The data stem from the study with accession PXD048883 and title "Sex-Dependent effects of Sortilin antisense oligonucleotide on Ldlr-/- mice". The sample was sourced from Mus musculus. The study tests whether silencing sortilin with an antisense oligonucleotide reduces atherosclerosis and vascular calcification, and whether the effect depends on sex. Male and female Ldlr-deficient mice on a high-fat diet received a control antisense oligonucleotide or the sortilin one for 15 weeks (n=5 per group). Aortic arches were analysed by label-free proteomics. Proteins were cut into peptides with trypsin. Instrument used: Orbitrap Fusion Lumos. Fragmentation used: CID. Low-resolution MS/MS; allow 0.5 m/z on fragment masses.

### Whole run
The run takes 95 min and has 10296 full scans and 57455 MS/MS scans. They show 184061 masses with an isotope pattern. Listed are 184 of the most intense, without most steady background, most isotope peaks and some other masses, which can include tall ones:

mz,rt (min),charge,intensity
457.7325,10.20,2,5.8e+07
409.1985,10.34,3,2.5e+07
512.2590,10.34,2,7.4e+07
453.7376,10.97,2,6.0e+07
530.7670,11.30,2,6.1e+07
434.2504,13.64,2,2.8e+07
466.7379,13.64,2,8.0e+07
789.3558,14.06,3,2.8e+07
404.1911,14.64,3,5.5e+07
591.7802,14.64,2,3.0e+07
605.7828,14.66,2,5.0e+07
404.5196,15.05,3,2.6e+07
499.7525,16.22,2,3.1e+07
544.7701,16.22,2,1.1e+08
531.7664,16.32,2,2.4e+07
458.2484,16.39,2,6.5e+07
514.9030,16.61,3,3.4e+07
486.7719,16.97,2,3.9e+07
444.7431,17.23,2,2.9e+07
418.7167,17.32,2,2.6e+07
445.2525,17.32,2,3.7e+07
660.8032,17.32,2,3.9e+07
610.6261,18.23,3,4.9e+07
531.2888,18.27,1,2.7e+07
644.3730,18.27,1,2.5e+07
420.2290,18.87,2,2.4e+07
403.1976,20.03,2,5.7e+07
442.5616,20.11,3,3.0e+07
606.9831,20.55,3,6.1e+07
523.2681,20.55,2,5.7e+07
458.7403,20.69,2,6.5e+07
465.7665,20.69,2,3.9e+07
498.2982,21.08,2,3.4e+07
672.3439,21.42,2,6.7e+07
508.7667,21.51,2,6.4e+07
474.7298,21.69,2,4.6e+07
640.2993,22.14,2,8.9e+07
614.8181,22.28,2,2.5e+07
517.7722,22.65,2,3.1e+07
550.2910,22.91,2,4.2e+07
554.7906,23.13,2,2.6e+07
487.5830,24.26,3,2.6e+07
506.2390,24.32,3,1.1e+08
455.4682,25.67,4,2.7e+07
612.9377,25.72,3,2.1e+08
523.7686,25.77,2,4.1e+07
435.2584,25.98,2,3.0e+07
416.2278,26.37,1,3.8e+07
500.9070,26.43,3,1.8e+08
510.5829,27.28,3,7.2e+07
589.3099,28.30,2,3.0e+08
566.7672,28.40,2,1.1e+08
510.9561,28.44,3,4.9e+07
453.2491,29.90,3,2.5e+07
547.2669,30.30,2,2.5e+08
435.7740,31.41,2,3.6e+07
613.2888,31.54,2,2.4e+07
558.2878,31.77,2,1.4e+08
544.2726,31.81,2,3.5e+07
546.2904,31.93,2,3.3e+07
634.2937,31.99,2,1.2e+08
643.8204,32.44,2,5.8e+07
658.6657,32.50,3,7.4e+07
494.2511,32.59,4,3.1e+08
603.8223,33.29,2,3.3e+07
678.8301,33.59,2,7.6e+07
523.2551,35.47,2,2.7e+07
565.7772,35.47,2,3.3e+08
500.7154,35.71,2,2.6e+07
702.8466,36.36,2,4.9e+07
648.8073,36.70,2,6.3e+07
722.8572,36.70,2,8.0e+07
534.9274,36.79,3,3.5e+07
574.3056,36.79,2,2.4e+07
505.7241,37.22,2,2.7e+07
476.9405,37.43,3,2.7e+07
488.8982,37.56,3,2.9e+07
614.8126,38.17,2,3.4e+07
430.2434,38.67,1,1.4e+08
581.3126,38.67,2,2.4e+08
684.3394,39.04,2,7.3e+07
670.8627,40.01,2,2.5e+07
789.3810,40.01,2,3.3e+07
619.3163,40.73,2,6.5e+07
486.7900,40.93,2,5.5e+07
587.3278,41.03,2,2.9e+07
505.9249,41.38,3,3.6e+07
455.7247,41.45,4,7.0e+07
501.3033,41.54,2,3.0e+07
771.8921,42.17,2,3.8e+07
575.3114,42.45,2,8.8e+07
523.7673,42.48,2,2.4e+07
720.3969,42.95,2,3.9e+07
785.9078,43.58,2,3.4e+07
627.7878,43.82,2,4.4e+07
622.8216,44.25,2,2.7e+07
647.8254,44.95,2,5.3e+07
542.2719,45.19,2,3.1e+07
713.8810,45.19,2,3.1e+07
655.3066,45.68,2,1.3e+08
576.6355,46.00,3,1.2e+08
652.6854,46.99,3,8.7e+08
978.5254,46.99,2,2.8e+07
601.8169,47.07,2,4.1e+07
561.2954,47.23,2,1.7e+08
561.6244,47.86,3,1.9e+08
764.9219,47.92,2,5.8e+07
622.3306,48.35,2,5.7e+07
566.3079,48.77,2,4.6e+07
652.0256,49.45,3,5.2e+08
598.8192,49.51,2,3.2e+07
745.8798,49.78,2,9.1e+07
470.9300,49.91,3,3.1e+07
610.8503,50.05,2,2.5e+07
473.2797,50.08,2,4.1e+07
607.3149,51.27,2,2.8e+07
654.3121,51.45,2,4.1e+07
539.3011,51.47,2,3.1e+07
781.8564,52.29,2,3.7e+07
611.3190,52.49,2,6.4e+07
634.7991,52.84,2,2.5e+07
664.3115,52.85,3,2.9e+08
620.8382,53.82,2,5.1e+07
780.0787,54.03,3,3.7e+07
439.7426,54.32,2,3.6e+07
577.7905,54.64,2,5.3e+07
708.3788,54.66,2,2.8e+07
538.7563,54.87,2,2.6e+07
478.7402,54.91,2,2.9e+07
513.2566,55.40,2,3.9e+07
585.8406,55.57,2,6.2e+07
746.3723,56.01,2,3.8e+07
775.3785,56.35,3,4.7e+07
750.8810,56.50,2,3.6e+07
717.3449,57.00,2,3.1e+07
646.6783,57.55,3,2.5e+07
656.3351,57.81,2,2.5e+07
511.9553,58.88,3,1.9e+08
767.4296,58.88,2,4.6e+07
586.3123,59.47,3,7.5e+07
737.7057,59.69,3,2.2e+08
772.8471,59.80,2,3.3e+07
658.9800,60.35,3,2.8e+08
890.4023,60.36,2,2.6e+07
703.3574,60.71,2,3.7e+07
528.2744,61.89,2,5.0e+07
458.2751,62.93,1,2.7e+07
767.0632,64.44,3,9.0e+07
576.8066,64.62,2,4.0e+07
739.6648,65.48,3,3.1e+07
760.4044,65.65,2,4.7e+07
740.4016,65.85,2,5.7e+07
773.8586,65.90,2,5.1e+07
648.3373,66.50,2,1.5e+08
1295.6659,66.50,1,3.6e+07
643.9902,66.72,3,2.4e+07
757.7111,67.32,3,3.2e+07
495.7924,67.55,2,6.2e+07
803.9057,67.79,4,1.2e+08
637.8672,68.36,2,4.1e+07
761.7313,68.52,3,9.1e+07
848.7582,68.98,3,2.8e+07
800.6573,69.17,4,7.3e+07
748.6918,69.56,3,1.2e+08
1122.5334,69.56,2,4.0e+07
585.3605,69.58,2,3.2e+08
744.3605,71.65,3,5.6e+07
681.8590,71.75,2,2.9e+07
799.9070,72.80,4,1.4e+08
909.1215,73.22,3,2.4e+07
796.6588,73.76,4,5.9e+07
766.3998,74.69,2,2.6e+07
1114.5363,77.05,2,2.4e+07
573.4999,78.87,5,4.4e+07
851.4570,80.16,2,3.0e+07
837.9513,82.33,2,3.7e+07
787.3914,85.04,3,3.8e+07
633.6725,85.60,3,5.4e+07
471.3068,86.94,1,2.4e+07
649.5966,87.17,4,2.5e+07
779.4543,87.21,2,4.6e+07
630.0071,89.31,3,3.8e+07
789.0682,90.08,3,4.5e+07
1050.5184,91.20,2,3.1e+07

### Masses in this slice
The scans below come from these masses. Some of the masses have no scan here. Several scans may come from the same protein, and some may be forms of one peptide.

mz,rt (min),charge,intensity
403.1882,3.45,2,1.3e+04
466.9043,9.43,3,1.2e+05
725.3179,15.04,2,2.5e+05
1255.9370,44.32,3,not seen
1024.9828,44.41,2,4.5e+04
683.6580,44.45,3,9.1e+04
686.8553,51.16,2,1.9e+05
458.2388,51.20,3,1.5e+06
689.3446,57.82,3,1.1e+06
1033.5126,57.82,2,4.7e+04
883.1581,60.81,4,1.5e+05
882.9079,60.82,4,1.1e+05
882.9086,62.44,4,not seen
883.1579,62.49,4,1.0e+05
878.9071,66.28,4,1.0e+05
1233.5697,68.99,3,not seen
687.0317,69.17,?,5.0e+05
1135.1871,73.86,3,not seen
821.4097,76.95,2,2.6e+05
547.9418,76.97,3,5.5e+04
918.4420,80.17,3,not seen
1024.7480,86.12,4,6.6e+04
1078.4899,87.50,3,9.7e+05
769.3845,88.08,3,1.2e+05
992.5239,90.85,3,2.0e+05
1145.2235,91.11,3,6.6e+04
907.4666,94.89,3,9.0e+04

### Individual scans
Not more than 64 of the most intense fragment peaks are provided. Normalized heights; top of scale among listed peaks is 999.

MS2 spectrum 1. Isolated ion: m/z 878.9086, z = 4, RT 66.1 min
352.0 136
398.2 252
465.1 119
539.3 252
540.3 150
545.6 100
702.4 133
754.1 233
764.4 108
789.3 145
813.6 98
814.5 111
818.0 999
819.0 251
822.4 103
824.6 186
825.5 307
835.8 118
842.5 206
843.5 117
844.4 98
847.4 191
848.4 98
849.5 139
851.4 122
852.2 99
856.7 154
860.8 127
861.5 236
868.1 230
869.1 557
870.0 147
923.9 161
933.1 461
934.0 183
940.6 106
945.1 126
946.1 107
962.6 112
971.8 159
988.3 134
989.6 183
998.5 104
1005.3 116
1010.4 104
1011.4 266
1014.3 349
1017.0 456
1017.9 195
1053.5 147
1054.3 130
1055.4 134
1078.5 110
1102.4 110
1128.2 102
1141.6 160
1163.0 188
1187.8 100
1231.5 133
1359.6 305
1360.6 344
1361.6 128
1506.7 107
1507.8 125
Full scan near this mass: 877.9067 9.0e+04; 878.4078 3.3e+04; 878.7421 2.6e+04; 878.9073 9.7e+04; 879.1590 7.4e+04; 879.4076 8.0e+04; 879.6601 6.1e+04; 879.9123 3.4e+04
Proposed peptide: MGYLPVQTVLEGDNMETPASSPQLSHDDTHSR
Confidence: high
From: Dystrophin Dp71ab (Dmd, A0A023ZTV5)
Annotated peaks: y15(2+) = 818.0, y17(2+) = 933.1, y28(3+) = 1017.0, b9 = 989.6, y21(2+) = 1141.6, b7 = 789.3, b3 = 352.0, y19(2+) = 1055.4, b18(2+) = 988.3, b11 = 1231.5, b4 = 465.1, y18(2+) = 998.5

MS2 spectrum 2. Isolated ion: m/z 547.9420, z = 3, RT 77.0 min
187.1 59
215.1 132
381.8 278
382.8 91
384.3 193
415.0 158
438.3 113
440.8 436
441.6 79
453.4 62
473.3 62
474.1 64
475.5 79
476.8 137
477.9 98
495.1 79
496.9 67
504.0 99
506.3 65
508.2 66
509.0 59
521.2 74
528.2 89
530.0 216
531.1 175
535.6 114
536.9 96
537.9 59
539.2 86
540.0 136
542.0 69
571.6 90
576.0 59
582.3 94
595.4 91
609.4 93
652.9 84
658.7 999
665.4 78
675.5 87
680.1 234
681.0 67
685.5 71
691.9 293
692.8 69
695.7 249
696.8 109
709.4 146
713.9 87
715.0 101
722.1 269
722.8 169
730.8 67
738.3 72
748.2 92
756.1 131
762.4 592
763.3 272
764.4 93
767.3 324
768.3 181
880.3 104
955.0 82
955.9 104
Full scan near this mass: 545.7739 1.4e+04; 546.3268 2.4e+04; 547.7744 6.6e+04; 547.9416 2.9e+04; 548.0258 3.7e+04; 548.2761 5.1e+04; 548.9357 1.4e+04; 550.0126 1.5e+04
Proposed peptide: FM[+15.9949]NPFNLPNLYQK
Confidence: very high
From: Stress-induced-phosphoprotein 1 (Stip1, Q60864)
Annotated peaks: y6 = 762.4, b7(2+) = 440.8, b6 = 767.3, y6(2+) = 381.8, y6+i = 763.3, b6(2+) = 384.3, b6+i = 768.3, y3 or y7(2+) = 438.3, b7 = 880.3, y12(2+) or b12(2+) = 748.2, b11-H2O(2+) = 675.5, y5 = 665.4, b4 = 506.3

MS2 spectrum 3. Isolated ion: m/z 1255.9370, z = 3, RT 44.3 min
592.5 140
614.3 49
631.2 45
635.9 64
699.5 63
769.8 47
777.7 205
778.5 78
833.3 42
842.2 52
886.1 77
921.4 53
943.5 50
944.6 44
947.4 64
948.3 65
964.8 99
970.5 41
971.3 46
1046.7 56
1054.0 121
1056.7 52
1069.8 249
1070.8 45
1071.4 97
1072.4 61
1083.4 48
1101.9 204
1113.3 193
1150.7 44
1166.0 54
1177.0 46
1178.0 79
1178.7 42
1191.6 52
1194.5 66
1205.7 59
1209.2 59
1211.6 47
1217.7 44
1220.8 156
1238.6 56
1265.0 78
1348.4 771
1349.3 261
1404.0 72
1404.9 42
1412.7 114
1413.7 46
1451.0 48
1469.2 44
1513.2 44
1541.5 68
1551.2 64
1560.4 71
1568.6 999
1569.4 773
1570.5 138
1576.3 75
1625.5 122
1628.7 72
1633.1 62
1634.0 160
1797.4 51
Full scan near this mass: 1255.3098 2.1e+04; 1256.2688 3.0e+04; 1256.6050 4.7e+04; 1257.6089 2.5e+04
Proposed peptide: ANSTQEPSQQPASSGASPLSASEGPESPGSSRPSVAGLR
Confidence: high
From: PDZ and LIM domain protein 5 (Pdlim5, Q8CI51)
Annotated peaks: y33(2+) = 1568.6, y29(2+) = 1348.4, y22(2+) = 1069.8, y16(2+) = 777.7, y23(2+) = 1113.3, y26(2+) = 1220.8, y12(2+) = 592.5, b30(2+) or y30(2+) = 1412.7, y20(2+) = 964.8, b10 = 1071.4, b17 = 1628.7, y13(2+) = 635.9, y7 = 699.5, y34(2+) = 1633.1, b10+i = 1072.4, b9 = 943.5, y25(2+) = 1177.0, b6 = 631.2

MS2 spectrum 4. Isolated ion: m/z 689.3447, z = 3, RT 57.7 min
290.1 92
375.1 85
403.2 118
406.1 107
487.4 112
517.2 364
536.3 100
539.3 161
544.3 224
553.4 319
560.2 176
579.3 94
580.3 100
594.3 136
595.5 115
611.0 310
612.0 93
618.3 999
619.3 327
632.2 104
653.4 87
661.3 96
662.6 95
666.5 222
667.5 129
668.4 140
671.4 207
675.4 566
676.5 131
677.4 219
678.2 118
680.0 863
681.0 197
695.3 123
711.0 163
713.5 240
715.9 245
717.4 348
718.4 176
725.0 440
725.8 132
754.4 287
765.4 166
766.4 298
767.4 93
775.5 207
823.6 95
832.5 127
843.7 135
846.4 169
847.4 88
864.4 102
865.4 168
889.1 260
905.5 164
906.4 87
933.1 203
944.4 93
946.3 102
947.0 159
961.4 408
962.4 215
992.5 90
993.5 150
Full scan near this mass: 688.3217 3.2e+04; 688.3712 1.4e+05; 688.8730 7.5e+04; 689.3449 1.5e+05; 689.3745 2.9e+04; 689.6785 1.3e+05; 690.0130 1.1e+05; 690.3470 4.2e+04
Proposed peptide: SNPVHEIQSLDEVTNLDR
Confidence: very high
From: Endoplasmic reticulum resident protein 44 (Erp44, Q9D1Q6)
Annotated peaks: y5 = 618.3, b12(2+) = 675.4, b13(2+) = 725.0, y8 = 961.4, y4 = 517.2, y6 = 717.4, y5+i = 619.3, b10(2+) = 553.4, b11(2+) = 611.0, y13(2+) or b14-H2O(2+) = 766.4, b16(2+) = 889.1, y8+i = 962.4, b14(2+) = 775.5, y16(2+) = 933.1, y6+i = 718.4, y7 = 846.4, b8 = 905.5, b15(2+) = 832.5, y3 = 403.2, y2 = 290.1, b9 = 992.5, y7+i = 847.4, b8+i = 906.4

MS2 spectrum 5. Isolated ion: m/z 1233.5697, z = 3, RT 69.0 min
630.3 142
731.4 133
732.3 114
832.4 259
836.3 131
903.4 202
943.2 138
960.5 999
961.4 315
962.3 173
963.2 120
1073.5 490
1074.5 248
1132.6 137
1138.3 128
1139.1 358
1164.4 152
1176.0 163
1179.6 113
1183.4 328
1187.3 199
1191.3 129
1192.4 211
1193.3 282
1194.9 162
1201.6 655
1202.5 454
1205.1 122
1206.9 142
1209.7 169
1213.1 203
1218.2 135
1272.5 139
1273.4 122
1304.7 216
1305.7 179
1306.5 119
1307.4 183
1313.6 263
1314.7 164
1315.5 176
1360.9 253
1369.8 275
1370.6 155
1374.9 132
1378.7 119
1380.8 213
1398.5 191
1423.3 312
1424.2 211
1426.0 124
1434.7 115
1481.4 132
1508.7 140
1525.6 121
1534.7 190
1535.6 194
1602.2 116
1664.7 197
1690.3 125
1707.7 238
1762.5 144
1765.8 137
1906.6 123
Proposed peptide: NGNPNGEGLPHWPEYDEQ[+0.9840]EGYLQIGATTQQAQR
Confidence: very low
Could also be: NGNPNGEGLPHWPEYDEQEGYLQIGATTQQAQR at M+1, very low; NGNPNGEGLPHWPEYDEQEGYLQ[+0.9840]IGATTQQAQR, very low
From: Carboxylesterase 1C (Ces1c, P23953), if the peptide is right
Annotated peaks under the best match: y9 = 960.5, y11 = 1201.6, y10 = 1073.5, y11+i = 1202.5, y9+i = 961.4, y24(2+) = 1423.3, b21(2+) = 1193.3, b23(2+) = 1313.6, y7 = 832.4, y10+i = 1074.5, y30(2+) = 1707.7, b23-H2O(2+) = 1304.7, y8 = 903.4, y14+i = 1535.6, b25(2+) = 1398.5, y14 = 1534.7, y12 = 1314.7, y5 = 630.3, y26(2+) = 1508.7, y6 = 731.4, y28(2+) = 1602.2

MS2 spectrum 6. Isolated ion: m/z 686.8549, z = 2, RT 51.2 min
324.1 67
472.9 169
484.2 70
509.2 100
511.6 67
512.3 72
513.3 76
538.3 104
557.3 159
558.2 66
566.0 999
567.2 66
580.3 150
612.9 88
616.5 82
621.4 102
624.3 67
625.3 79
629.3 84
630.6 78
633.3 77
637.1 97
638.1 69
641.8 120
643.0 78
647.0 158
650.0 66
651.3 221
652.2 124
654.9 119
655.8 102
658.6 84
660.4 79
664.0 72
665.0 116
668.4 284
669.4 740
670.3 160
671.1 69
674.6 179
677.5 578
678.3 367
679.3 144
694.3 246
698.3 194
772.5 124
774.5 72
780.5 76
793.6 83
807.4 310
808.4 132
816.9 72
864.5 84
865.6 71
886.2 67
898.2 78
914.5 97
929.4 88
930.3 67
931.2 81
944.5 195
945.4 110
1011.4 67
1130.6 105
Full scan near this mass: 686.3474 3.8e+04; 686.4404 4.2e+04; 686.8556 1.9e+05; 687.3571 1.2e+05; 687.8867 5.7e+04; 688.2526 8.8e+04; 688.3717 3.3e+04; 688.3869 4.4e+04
Proposed peptide: IEWHLNAFNTK
Confidence: very high
From: Collagen alpha-1(XIV) chain (Col14a1, Q80X19)
Annotated peaks: y9(2+) = 566.0, parent-H2O(2+) = 677.5, y7 = 807.4, y6 = 694.3, y8 = 944.5, y8(2+) = 472.9, y5 = 580.3, y7+i = 808.4, y8+i = 945.4, y9 = 1130.6, a4 = 538.3, y4 = 509.2, b7 = 864.5, b8 = 1011.4

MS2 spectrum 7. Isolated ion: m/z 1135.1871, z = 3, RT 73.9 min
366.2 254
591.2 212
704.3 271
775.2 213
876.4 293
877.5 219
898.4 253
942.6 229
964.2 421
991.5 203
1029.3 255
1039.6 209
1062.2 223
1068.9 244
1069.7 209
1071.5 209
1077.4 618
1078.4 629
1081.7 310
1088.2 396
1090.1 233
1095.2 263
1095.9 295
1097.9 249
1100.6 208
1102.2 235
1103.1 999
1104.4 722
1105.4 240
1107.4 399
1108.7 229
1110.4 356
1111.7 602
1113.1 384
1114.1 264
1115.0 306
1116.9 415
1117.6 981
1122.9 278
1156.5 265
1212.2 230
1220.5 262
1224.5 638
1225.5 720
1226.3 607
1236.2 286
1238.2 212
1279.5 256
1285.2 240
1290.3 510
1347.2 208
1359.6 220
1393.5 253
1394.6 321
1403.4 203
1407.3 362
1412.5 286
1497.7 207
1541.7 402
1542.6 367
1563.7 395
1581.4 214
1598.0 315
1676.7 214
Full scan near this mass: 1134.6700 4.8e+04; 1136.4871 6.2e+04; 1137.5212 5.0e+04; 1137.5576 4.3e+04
Proposed peptide: VITNYFSAHDNDAN[+0.9840]LQM[+15.9949]DIFLEEDGNVSSK
Confidence: low
Could also be: VITNYFSAHDN[+0.9840]DANLQM[+15.9949]DIFLEEDGNVSSK, very low; VITNYFSAHDNDANLQM[+15.9949]DIFLEEDGNVSSK at M+1, very low; VITNYFSAHDNDANLQ[+0.9840]M[+15.9949]DIFLEEDGNVSSK, very low
From: Coagulation factor XIII A chain (F13a1, Q8BH61)
Annotated peaks under the best match: y11 = 1224.5, y10 = 1077.4, y23(2+) = 1290.3, y9 = 964.2, b14 = 1563.7, y25(2+) or b24(2+) = 1407.3, b21(2+) = 1220.5, b22(2+) = 1285.2, y29(3+) = 1102.2, b12-H2O = 1359.6, b15 = 1676.7, y6 or b5 = 591.2, y19(2+) = 1071.5

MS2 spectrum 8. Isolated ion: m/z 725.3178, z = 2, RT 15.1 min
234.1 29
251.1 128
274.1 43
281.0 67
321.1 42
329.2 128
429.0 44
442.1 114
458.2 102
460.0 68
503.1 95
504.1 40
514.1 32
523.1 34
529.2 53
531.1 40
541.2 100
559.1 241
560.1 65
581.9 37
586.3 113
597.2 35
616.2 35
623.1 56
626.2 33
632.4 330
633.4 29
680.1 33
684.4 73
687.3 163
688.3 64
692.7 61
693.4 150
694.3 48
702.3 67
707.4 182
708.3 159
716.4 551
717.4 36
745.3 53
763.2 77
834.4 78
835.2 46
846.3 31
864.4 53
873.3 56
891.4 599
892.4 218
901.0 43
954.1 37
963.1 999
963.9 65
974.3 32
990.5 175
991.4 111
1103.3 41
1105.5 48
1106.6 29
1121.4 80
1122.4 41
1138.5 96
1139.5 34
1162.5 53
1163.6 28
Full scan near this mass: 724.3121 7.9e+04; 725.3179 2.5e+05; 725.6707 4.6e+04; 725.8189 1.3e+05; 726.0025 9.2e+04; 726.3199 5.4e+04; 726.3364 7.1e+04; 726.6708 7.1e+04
Proposed peptide: GETGDVGM[+15.9949]TGAEGPR
Confidence: very high
From: Adiponectin (Adipoq, Q60994)
Annotated peaks: y9 = 891.4, parent-H2O(2+) = 716.4, y13(2+) = 632.4, b6 = 559.1, y9+i = 892.4, y10 = 990.5, y7 = 687.3, y3 = 329.2, b5-H2O = 442.1, y6 = 586.3, y10+i = 991.4, y4 = 458.2, b6-H2O = 541.2, b12 = 1121.4, y8 = 834.4, b8 = 763.2, b5 = 460.0, b6+i = 560.1, y7+i = 688.3, y9-H2O = 873.3, y12 = 1162.5, b9 = 864.4, b8-H2O = 745.3, y5 = 529.2, y11 = 1105.5, y8+i = 835.2, b12-H2O = 1103.3, b12+i = 1122.4, a6 = 531.1, y12(2+) = 581.9, b7 = 616.2, b11-H2O = 974.3, b9-H2O = 846.3, y11+i = 1106.6, y12+i = 1163.6

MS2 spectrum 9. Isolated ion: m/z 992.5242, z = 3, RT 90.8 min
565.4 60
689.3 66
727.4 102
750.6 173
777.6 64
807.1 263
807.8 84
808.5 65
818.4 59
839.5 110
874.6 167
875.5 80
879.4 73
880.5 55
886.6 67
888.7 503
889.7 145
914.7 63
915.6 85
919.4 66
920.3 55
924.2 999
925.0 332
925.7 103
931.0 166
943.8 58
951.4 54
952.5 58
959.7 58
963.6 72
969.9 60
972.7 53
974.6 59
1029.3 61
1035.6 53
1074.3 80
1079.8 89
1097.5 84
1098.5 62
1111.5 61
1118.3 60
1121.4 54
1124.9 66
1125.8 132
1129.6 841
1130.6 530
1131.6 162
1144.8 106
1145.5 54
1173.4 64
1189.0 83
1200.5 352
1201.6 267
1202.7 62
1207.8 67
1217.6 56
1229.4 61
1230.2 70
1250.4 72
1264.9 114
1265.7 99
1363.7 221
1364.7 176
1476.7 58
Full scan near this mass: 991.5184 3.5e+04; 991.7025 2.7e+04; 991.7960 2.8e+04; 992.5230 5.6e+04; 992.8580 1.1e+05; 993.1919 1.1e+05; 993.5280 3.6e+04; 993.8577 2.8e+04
Proposed peptide: VRWDAVPGATGYLILYAPLTEGLAGDEK
Confidence: high
From: Collagen alpha-1(XIV) chain (Col14a1, Q80X19)
Annotated peaks: b17(2+) = 924.2, y11 = 1129.6, y11+i = 1130.6, b16(2+) = 888.7, y12 = 1200.5, y12+i = 1201.6, b15(2+) = 807.1, y13 = 1363.7, y13+i = 1364.7, b14(2+) = 750.6, b24(2+) = 1264.9, b6 = 727.4, b20(2+) = 1079.8, y7 = 689.3, y9 = 919.4, b19(2+) = 1029.3, y11-H2O = 1111.5, b23(2+) = 1229.4, y11(2+) = 565.4, y8 = 818.4, b9 = 952.5, y14 = 1476.7, b10-H2O = 1035.6, b18(2+) = 972.7

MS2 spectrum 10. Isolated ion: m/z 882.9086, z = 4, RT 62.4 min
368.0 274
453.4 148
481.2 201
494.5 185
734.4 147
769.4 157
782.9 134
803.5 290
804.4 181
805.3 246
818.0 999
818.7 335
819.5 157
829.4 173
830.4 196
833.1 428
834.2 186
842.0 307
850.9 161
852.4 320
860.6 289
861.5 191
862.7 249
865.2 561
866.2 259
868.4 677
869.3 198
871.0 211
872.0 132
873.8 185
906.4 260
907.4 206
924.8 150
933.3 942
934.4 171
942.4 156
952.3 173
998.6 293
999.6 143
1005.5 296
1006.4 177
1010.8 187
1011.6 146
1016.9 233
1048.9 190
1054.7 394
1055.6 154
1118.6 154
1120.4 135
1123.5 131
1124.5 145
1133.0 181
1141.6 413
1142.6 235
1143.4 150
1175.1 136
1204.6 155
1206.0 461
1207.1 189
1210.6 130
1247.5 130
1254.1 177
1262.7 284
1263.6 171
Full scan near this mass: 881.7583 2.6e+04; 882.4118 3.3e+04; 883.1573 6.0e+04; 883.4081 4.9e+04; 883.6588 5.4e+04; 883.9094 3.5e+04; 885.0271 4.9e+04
Compared with scan 1, the neutral mass is about 16.00 Da heavier. The peaks in common include scan 1's y15(2+), y17(2+), y18(2+) and y21(2+). Shifted by that mass: that scan's b3 to 368.0, b4 to 481.2, b7 to 805.3, b9 to 1005.5, b11 to 1247.5.
Proposed peptide: M[+15.9949]GYLPVQTVLEGDNMETPASSPQLSHDDTHSR
Confidence: high
From: Dystrophin Dp71ab (Dmd, A0A023ZTV5)
Annotated peaks: y15(2+) = 818.0, y17(2+) = 933.3, y16(2+) = 868.4, y22(2+) = 1206.0, b15(2+) = 833.1, y21(2+) = 1141.6, y29(3+) = 1054.7, y23(3+) = 842.0, b9 = 1005.5, y18(2+) = 998.6, y23(2+) = 1262.7, b3 = 368.0, b8 = 906.4, b7 = 805.3, b4 = 481.2, b9+i = 1006.4, y14(2+) = 769.4, b10 = 1118.6, b11 = 1247.5

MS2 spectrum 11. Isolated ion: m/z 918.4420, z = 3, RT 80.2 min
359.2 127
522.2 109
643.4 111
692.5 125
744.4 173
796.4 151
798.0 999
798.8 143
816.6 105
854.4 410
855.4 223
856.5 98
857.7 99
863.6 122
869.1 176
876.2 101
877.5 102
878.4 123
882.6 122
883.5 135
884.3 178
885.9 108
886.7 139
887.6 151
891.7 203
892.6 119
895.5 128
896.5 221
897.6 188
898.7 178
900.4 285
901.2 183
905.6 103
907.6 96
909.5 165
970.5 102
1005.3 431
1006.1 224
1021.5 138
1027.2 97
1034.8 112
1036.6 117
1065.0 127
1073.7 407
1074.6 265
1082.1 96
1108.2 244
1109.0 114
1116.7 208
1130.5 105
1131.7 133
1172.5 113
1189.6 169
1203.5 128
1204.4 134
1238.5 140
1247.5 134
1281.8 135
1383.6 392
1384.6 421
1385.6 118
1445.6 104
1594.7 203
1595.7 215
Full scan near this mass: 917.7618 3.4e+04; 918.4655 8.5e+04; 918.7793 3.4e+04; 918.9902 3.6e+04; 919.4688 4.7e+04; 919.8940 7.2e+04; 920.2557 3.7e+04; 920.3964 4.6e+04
Proposed peptide: not identified

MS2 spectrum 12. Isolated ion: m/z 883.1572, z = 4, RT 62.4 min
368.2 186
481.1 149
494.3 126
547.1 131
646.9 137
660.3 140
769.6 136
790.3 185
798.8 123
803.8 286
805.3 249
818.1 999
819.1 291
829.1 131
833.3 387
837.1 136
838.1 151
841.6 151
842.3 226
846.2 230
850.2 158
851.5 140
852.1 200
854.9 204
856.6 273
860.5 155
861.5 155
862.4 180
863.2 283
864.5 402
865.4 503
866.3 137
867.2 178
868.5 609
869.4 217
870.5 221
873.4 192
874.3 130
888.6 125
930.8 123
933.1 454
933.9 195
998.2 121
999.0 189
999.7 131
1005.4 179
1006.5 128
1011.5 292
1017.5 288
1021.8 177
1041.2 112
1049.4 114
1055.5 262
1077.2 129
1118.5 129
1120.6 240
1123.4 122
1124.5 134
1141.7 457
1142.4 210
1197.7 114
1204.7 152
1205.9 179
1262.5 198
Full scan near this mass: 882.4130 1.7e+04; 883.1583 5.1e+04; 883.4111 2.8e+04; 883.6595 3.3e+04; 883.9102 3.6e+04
Proposed peptide: M[+15.9949]GYLPVQTVLEGDNMETPASSPQLSHDDTHSR at M+1
Confidence: high
From: Dystrophin Dp71ab (Dmd, A0A023ZTV5)
Annotated peaks: y15(2+) = 818.1, y16(2+) = 868.5, y21(2+) = 1141.7, y17(2+) = 933.1, y19(2+) = 1055.5, b7 = 805.3, y23(2+) = 1262.5, b3 = 368.2, b9 = 1005.4, y22(2+) = 1205.9, y7 = 867.2, b4 = 481.1, y14(2+) = 769.6, b10 = 1118.5, b9+i = 1006.5

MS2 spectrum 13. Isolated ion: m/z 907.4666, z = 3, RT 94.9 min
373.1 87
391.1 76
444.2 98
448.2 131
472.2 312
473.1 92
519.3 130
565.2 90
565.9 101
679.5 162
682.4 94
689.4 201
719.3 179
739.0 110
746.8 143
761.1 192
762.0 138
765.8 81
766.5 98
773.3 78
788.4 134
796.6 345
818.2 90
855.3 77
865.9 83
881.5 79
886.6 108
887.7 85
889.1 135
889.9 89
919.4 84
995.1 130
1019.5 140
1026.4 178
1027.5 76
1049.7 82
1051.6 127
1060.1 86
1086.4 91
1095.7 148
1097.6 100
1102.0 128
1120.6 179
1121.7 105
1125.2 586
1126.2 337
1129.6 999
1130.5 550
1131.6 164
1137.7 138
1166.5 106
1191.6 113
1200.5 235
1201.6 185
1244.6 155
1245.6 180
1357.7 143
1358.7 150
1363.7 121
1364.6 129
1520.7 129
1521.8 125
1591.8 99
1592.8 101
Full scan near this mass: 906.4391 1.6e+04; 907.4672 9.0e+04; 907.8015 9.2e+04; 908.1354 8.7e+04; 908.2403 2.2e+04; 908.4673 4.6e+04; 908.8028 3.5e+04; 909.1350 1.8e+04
Compared with scan 9, this peptide measures about 255.17 Da lighter. Recurring here: that scan's y7, y8, y9, y11, y11(2+), y12 and y13. Moved by the same mass, divided by the ion's charge: that scan's b6 to 472.2 (b4 here), b15(2+) to 679.5 (b13(2+) here), b16(2+) to 761.1 (b14(2+) here), b17(2+) to 796.6 (b15(2+) here).
Proposed peptide: WDAVPGATGYLILYAPLTEGLAGDEK
Confidence: very high
From: Collagen alpha-1(XIV) chain (Col14a1, Q80X19)
Annotated peaks: y11 = 1129.6, y22(2+) = 1125.2, y11+i = 1130.5, b15(2+) = 796.6, b4 = 472.2, y12 = 1200.5, y7 = 689.4, b14(2+) = 761.1, y12+i = 1201.6, b13(2+) = 679.5, b12 = 1244.6, b13+i = 1358.7, b13 = 1357.7, y4 = 448.2, y5 = 519.3, y13+i = 1364.6, b14 = 1520.7, b14+i = 1521.8, y13 = 1363.7, y14(2+) = 739.0, b15+i = 1592.8, b15 = 1591.8, a4 = 444.2, y13(2+) = 682.4, b4+i = 473.1, y8 = 818.2, y11(2+) = 565.2, b3 = 373.1, y9 = 919.4, b9 = 855.3, y3 = 391.1

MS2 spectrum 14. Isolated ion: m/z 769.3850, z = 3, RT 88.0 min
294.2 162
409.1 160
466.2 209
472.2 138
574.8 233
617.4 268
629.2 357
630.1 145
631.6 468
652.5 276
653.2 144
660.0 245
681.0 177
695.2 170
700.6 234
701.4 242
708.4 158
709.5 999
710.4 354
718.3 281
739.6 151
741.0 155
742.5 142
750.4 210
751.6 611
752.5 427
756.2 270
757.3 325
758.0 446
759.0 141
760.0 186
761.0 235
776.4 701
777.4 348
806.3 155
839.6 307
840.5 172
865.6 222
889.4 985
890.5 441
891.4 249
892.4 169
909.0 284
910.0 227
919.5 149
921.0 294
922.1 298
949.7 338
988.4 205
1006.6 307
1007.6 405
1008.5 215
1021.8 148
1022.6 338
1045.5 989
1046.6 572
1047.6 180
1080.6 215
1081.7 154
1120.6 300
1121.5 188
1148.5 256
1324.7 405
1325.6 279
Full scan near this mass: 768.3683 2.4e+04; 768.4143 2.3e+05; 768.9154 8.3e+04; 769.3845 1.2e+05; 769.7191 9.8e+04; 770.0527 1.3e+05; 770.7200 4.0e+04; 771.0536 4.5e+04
Proposed peptide: EREEYVLNDIGVIFYGDFK
Confidence: very high
From: Coagulation factor XIII A chain (F13a1, Q8BH61)
Annotated peaks: b12(2+) = 709.5, y9 = 1045.5, y7 = 889.4, y6 = 776.4, y9+i = 1046.6, b10(2+) = 631.6, y7+i = 890.5, y5 = 629.2, y6+i = 777.4, b16(2+) = 949.7, b14(2+) = 839.6, b15(2+) = 921.0, b9 = 1148.5, b11(2+) = 660.0, b9(2+) = 574.8, y4 = 466.2, y8 = 988.4, y2 = 294.2, y3 = 409.1, b6 = 806.3, b7 = 919.5, y5+i = 630.1

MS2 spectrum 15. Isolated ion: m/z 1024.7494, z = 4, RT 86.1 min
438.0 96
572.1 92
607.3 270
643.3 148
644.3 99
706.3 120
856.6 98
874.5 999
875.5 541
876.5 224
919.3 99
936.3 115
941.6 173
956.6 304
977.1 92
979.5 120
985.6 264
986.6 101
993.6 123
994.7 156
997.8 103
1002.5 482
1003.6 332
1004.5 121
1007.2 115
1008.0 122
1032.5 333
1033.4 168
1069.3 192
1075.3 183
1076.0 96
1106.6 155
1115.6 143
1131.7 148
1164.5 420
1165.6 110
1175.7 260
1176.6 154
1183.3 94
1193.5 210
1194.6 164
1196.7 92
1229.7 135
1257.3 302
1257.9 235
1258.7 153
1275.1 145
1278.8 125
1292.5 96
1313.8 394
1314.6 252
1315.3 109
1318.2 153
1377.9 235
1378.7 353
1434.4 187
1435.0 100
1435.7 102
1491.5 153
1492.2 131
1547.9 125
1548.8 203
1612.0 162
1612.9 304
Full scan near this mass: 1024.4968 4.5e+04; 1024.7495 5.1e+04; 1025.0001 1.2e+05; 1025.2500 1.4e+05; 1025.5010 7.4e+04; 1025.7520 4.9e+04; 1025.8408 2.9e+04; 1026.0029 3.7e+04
Proposed peptide: HGNPNSESLPYWPVFDHDEQYLQLNIQPAVGQFQK
Confidence: high
From: Carboxylic ester hydrolase (Ces2g, E9PV38)
Annotated peaks: y8 = 874.5, y8+i = 875.5, y9 = 1002.5, b22(2+) = 1313.8, b26(3+) = 1032.5, y9+i = 1003.6, b24(3+) = 956.6, b21(2+) = 1257.3, y5 = 607.3, b20(2+) = 1175.7, b23(2+) = 1377.9, b24(2+) = 1434.4, b27(2+) = 1612.0, b25(2+) = 1491.5, y10 = 1115.6, y11 = 1229.7, b26(2+) = 1547.9, y6 = 706.3, b9 = 936.3, b9-NH3 = 919.3, b11 = 1196.7

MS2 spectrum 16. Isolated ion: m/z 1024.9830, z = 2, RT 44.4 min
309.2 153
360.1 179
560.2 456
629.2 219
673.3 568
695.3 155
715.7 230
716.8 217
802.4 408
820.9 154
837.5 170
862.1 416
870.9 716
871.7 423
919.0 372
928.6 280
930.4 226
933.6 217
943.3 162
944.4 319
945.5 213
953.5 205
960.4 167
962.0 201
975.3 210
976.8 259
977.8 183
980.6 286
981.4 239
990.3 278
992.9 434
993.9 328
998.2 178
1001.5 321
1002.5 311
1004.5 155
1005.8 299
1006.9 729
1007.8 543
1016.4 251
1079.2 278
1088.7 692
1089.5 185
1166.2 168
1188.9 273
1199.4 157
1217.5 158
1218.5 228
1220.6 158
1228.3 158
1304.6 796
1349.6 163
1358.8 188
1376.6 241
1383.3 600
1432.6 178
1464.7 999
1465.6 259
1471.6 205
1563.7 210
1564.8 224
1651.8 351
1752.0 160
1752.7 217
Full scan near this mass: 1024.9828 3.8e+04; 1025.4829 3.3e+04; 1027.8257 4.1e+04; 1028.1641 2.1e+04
Proposed peptide: PTVTSVC[+57.0215]SESAQELAEGQR
Confidence: very high
From: PDZ and LIM domain protein 5 (Pdlim5, Q8CI51)
Annotated peaks: y13 = 1464.7, y12 = 1304.6, y10 = 1088.7, y6 = 673.3, y5 = 560.2, y7 = 802.4, y9 = 1001.5, y13+i = 1465.6, y18(2+) = 976.8, b13 = 1376.6, y8 = 930.4, y14+i = 1564.8, y14 = 1563.7, y10+i = 1089.5, y3 = 360.1, b9-H2O = 943.3, y11 = 1217.5

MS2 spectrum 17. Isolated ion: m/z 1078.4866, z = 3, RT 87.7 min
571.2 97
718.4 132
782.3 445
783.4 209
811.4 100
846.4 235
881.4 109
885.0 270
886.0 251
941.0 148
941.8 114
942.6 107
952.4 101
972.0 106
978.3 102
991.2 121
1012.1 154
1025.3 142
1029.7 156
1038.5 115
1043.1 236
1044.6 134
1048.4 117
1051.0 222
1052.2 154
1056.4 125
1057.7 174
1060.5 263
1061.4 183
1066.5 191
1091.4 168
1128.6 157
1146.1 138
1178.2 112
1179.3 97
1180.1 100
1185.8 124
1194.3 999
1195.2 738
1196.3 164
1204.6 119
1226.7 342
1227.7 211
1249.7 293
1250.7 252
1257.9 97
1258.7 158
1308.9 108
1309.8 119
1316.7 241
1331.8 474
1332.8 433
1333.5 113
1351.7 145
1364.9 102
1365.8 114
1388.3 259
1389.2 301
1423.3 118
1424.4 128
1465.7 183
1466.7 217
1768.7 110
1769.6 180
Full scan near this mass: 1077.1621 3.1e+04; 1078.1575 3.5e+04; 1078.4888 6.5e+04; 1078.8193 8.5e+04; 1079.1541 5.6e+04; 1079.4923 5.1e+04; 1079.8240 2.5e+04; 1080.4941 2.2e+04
Proposed peptide: RDPETDTYILFNPWC[+57.0215]EEDAVYLDDEK
Confidence: high
From: Coagulation factor XIII A chain (F13a1, Q8BH61)
Annotated peaks: y6 = 782.3, b20(2+) = 1226.7, y14(2+) = 885.0, y6+i = 783.4, b12 = 1465.7, b9 = 1091.4, y18(2+) = 1128.6, b11 = 1351.7, b10 = 1204.6, y15(2+) = 941.8, y14 = 1768.7, y7 = 881.4, b8 = 978.3, b22(2+) = 1364.9, y8 = 952.4

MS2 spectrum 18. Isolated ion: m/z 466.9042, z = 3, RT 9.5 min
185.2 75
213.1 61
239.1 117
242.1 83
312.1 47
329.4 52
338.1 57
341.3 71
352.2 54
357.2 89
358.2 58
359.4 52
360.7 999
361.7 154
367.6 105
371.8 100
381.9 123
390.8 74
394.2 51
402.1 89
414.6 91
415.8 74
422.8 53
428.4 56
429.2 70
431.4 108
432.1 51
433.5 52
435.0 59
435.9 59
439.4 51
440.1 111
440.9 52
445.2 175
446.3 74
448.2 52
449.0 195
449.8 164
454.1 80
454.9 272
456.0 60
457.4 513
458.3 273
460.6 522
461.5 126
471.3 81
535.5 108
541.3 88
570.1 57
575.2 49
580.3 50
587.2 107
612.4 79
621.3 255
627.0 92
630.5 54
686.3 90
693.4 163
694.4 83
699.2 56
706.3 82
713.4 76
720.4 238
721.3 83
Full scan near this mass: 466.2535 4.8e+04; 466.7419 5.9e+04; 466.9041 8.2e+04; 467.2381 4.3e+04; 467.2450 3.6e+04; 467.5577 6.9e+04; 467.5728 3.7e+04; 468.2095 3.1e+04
Proposed peptide: DREGEVTASHGLK
Confidence: very high
From: Protein furry homolog (Fry, E9Q8I9)
Annotated peaks: b4-H2O = 440.1, b5 = 587.2, b12(2+) = 627.0, b6 = 686.3, y7(2+) = 357.2, y5 = 541.3, y2-H2O = 242.1, y9(2+) = 471.3, y6 = 612.4, y7 = 713.4, b7(2+) = 394.2

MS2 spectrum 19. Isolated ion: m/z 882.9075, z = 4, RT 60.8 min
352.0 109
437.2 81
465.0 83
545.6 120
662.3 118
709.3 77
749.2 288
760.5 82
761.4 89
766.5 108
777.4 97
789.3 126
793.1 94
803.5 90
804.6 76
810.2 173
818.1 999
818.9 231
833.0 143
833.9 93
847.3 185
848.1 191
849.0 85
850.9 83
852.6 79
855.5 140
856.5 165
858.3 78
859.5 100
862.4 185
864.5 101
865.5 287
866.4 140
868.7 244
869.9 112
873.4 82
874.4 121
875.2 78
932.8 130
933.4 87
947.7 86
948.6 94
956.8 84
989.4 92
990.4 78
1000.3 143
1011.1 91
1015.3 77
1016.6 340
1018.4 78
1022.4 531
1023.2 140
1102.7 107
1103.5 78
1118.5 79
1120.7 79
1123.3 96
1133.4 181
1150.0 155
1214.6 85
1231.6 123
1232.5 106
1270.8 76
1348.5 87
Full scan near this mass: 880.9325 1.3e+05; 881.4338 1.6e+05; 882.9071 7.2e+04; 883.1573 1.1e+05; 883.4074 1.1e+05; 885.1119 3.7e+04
Compared with scan 1, this peptide measures about 16.00 Da heavier. Recurring here: that scan's b3, b4, b7, b9, y15(2+) and y17(2+). Moved by the same mass, divided by the ion's charge: scan 1's y28(3+) to 1022.4.
Proposed peptide: MGYLPVQTVLEGDNM[+15.9949]ETPASSPQLSHDDTHSR
Confidence: high
From: Dystrophin Dp71ab (Dmd, A0A023ZTV5)
Annotated peaks: y15(2+) = 818.1, y28(3+) = 1022.4, y28-H2O(3+) or y28-NH3(3+) = 1016.6, y16(2+) = 868.7, a8 = 862.4, y31(3+) = 1133.4, y17(2+) = 932.8, b7 = 789.3, b11 or b23(2+) = 1231.6, b3 = 352.0, b10 = 1102.7, b9 = 989.4, b4 = 465.0, b8-NH3 = 873.4, b10+i = 1103.5

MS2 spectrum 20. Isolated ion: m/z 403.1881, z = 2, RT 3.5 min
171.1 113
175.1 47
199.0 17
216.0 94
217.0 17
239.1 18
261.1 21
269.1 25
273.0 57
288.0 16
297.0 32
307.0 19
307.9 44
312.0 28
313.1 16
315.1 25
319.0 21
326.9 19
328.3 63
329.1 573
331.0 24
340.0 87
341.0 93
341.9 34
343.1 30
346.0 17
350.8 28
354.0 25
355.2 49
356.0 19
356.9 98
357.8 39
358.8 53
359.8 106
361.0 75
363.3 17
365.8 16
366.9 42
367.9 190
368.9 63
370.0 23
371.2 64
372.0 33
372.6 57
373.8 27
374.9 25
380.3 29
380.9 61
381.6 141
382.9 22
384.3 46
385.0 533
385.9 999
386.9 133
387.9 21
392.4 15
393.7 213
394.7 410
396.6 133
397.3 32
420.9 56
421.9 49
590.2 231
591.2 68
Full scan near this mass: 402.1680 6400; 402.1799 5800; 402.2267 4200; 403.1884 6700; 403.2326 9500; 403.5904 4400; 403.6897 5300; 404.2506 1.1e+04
Proposed peptide: SQDDVNK
Confidence: high
From: Collagen alpha-1(XIV) chain (Col14a1, Q80X19)
Annotated peaks: y5 = 590.2, y6(2+) = 359.8, b2 = 216.0, y5+i = 591.2, b3 = 331.0, y2 = 261.1

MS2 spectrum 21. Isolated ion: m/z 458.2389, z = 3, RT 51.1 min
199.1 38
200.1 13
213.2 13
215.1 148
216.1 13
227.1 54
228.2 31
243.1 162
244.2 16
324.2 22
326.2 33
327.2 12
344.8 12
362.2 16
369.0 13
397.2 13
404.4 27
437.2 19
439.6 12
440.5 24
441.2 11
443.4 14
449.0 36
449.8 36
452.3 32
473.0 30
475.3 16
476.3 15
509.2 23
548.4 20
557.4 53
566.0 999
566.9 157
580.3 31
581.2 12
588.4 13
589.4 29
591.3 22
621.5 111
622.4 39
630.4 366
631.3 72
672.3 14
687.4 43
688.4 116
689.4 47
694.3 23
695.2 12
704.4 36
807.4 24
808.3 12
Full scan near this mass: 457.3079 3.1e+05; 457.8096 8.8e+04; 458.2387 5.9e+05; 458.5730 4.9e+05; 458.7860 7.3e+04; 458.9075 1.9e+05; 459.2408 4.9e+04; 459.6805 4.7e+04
The same neutral mass as scan 6, at another charge and at about the same time. The peaks in common include scan 6's y4, y5, y6, y7, y8(2+) and y9(2+).
Proposed peptide: IEWHLNAFNTK
Confidence: very high
From: Collagen alpha-1(XIV) chain (Col14a1, Q80X19)
Annotated peaks: y9(2+) = 566.0, y10(2+) = 630.4, b2 = 243.1, a2 or b3(2+) = 215.1, y10-H2O(2+) = 621.5, y5 = 580.3, y8(2+) = 473.0, y7(2+) = 404.4, y7 = 807.4, y6 = 694.3, y4 = 509.2, y7+i = 808.3, y6+i = 695.2, y5+i = 581.2

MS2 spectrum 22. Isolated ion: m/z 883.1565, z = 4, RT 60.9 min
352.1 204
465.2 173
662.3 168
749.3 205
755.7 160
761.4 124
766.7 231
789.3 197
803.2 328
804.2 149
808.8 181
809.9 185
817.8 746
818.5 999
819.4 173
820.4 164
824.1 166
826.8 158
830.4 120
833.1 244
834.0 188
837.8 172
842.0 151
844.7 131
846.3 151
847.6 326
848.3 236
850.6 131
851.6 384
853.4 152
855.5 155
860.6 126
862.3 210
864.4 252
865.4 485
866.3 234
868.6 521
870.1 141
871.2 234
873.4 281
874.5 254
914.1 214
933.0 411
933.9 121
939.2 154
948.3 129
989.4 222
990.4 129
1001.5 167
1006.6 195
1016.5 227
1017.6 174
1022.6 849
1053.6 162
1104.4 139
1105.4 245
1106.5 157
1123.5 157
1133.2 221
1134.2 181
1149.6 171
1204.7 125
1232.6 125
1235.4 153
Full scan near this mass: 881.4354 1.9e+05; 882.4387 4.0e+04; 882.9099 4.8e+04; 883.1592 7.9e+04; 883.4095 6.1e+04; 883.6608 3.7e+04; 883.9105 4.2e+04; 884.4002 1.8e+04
Proposed peptide: MGYLPVQTVLEGDNM[+15.9949]ETPASSPQLSHDDTHSR at M+1
Confidence: high
From: Dystrophin Dp71ab (Dmd, A0A023ZTV5)
Annotated peaks: y28(3+) = 1022.6, y15(2+) = 817.8, y16(2+) = 868.6, y17(2+) = 933.0, y23(3+) = 847.6, b8-NH3 = 873.4, b9 = 989.4, b3 = 352.1, b7 = 789.3, y18(2+) = 1006.6, b4 = 465.2, y21(2+) = 1149.6, b9+i = 990.4

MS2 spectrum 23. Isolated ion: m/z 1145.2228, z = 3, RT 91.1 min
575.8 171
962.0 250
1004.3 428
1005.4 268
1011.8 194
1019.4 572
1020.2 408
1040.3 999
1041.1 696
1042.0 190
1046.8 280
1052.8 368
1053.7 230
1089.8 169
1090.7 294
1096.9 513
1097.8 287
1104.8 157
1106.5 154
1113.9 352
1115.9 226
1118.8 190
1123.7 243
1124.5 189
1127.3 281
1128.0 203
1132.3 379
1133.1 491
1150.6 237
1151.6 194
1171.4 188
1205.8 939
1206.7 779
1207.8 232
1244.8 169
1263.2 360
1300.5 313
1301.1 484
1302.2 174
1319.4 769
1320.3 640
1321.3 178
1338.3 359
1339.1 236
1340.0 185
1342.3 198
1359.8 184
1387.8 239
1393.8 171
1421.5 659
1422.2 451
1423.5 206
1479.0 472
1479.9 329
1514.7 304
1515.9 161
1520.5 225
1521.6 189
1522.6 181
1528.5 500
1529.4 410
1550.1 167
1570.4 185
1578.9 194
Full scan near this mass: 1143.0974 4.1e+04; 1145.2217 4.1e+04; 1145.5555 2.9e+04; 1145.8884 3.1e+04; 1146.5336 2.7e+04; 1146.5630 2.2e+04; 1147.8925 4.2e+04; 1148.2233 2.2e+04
Proposed peptide: EM[+15.9949]QADGFNIFAIGVADADYSELVQIGSKPSSR at M+2
Confidence: high
From: Collagen alpha-1(XIV) chain (Col14a1, Q80X19)
Annotated peaks: y20(2+) = 1040.3, y23(2+) = 1205.8, y25(2+) = 1319.4, y27(2+) = 1421.5, y21(2+) = 1096.9, b24(2+) = 1301.1, y28(2+) = 1479.0, y22(2+) = 1132.3, y30(3+) = 1052.8, y12 = 1300.5, y29(2+) = 1514.7, y18(2+) = 962.0, y13 = 1387.8, y19(2+) = 1011.8, y11 = 1171.4

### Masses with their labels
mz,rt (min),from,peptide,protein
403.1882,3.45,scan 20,SQDDVNK,Col14a1
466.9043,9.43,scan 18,DREGEVTASHGLK,Fry
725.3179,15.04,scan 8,GETGDVGM[+15.9949]TGAEGPR,Adipoq
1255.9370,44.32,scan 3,ANSTQEPSQQPASSGASPLSASEGPESPGSSRPSVAGLR,Pdlim5
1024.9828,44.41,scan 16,PTVTSVC[+57.0215]SESAQELAEGQR,Pdlim5
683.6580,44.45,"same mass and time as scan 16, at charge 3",PTVTSVC[+57.0215]SESAQELAEGQR,Pdlim5
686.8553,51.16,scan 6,IEWHLNAFNTK,Col14a1
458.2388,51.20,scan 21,IEWHLNAFNTK,Col14a1
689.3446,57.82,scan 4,SNPVHEIQSLDEVTNLDR,Erp44
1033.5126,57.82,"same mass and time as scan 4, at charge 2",SNPVHEIQSLDEVTNLDR,Erp44
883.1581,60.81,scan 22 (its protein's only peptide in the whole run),MGYLPVQTVLEGDNM[+15.9949]ETPASSPQLSHDDTHSR at M+1,Dmd (rests on one peptide)
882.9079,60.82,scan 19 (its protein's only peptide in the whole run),MGYLPVQTVLEGDNM[+15.9949]ETPASSPQLSHDDTHSR,Dmd (rests on one peptide)
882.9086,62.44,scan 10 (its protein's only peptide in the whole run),M[+15.9949]GYLPVQTVLEGDNMETPASSPQLSHDDTHSR,Dmd (rests on one peptide)
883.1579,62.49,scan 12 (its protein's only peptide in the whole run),M[+15.9949]GYLPVQTVLEGDNMETPASSPQLSHDDTHSR at M+1,Dmd (rests on one peptide)
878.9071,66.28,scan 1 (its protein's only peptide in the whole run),MGYLPVQTVLEGDNMETPASSPQLSHDDTHSR,Dmd (rests on one peptide)
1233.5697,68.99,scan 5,NGNPNGEGLPHWPEYDEQ[+0.9840]EGYLQIGATTQQAQR (only a guess),"Ces1c, if the peptide is right"
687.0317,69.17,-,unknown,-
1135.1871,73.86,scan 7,VITNYFSAHDNDAN[+0.9840]LQM[+15.9949]DIFLEEDGNVSSK (modification uncertain),F13a1
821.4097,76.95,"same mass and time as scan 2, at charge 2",FM[+15.9949]NPFNLPNLYQK,Stip1
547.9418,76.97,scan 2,FM[+15.9949]NPFNLPNLYQK,Stip1
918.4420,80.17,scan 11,unknown,-
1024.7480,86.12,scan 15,HGNPNSESLPYWPVFDHDEQYLQLNIQPAVGQFQK,Ces2g
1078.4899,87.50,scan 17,RDPETDTYILFNPWC[+57.0215]EEDAVYLDDEK,F13a1
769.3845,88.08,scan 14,EREEYVLNDIGVIFYGDFK,F13a1
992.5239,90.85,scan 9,VRWDAVPGATGYLILYAPLTEGLAGDEK,Col14a1
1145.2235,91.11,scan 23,EM[+15.9949]QADGFNIFAIGVADADYSELVQIGSKPSSR at M+2,Col14a1
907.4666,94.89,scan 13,WDAVPGATGYLILYAPLTEGLAGDEK,Col14a1

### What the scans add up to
- Scans 3 and 16: 2 peptides of PDZ and LIM domain protein 5 (Pdlim5, Q8CI51). These scans cover residues 207-225 and 306-344 of its 591 residues.
- Scans 6, 9, 13, 20, 21 and 23: 5 peptides of Collagen alpha-1(XIV) chain (Col14a1, Q80X19). These scans cover residues 209-219, 462-489, 1147-1153 and 1157-1188 of its 1797 residues.
- Scans 7, 14 and 17: 3 peptides of Coagulation factor XIII A chain (F13a1, Q8BH61). These scans cover residues 175-219 and 335-364 of its 732 residues.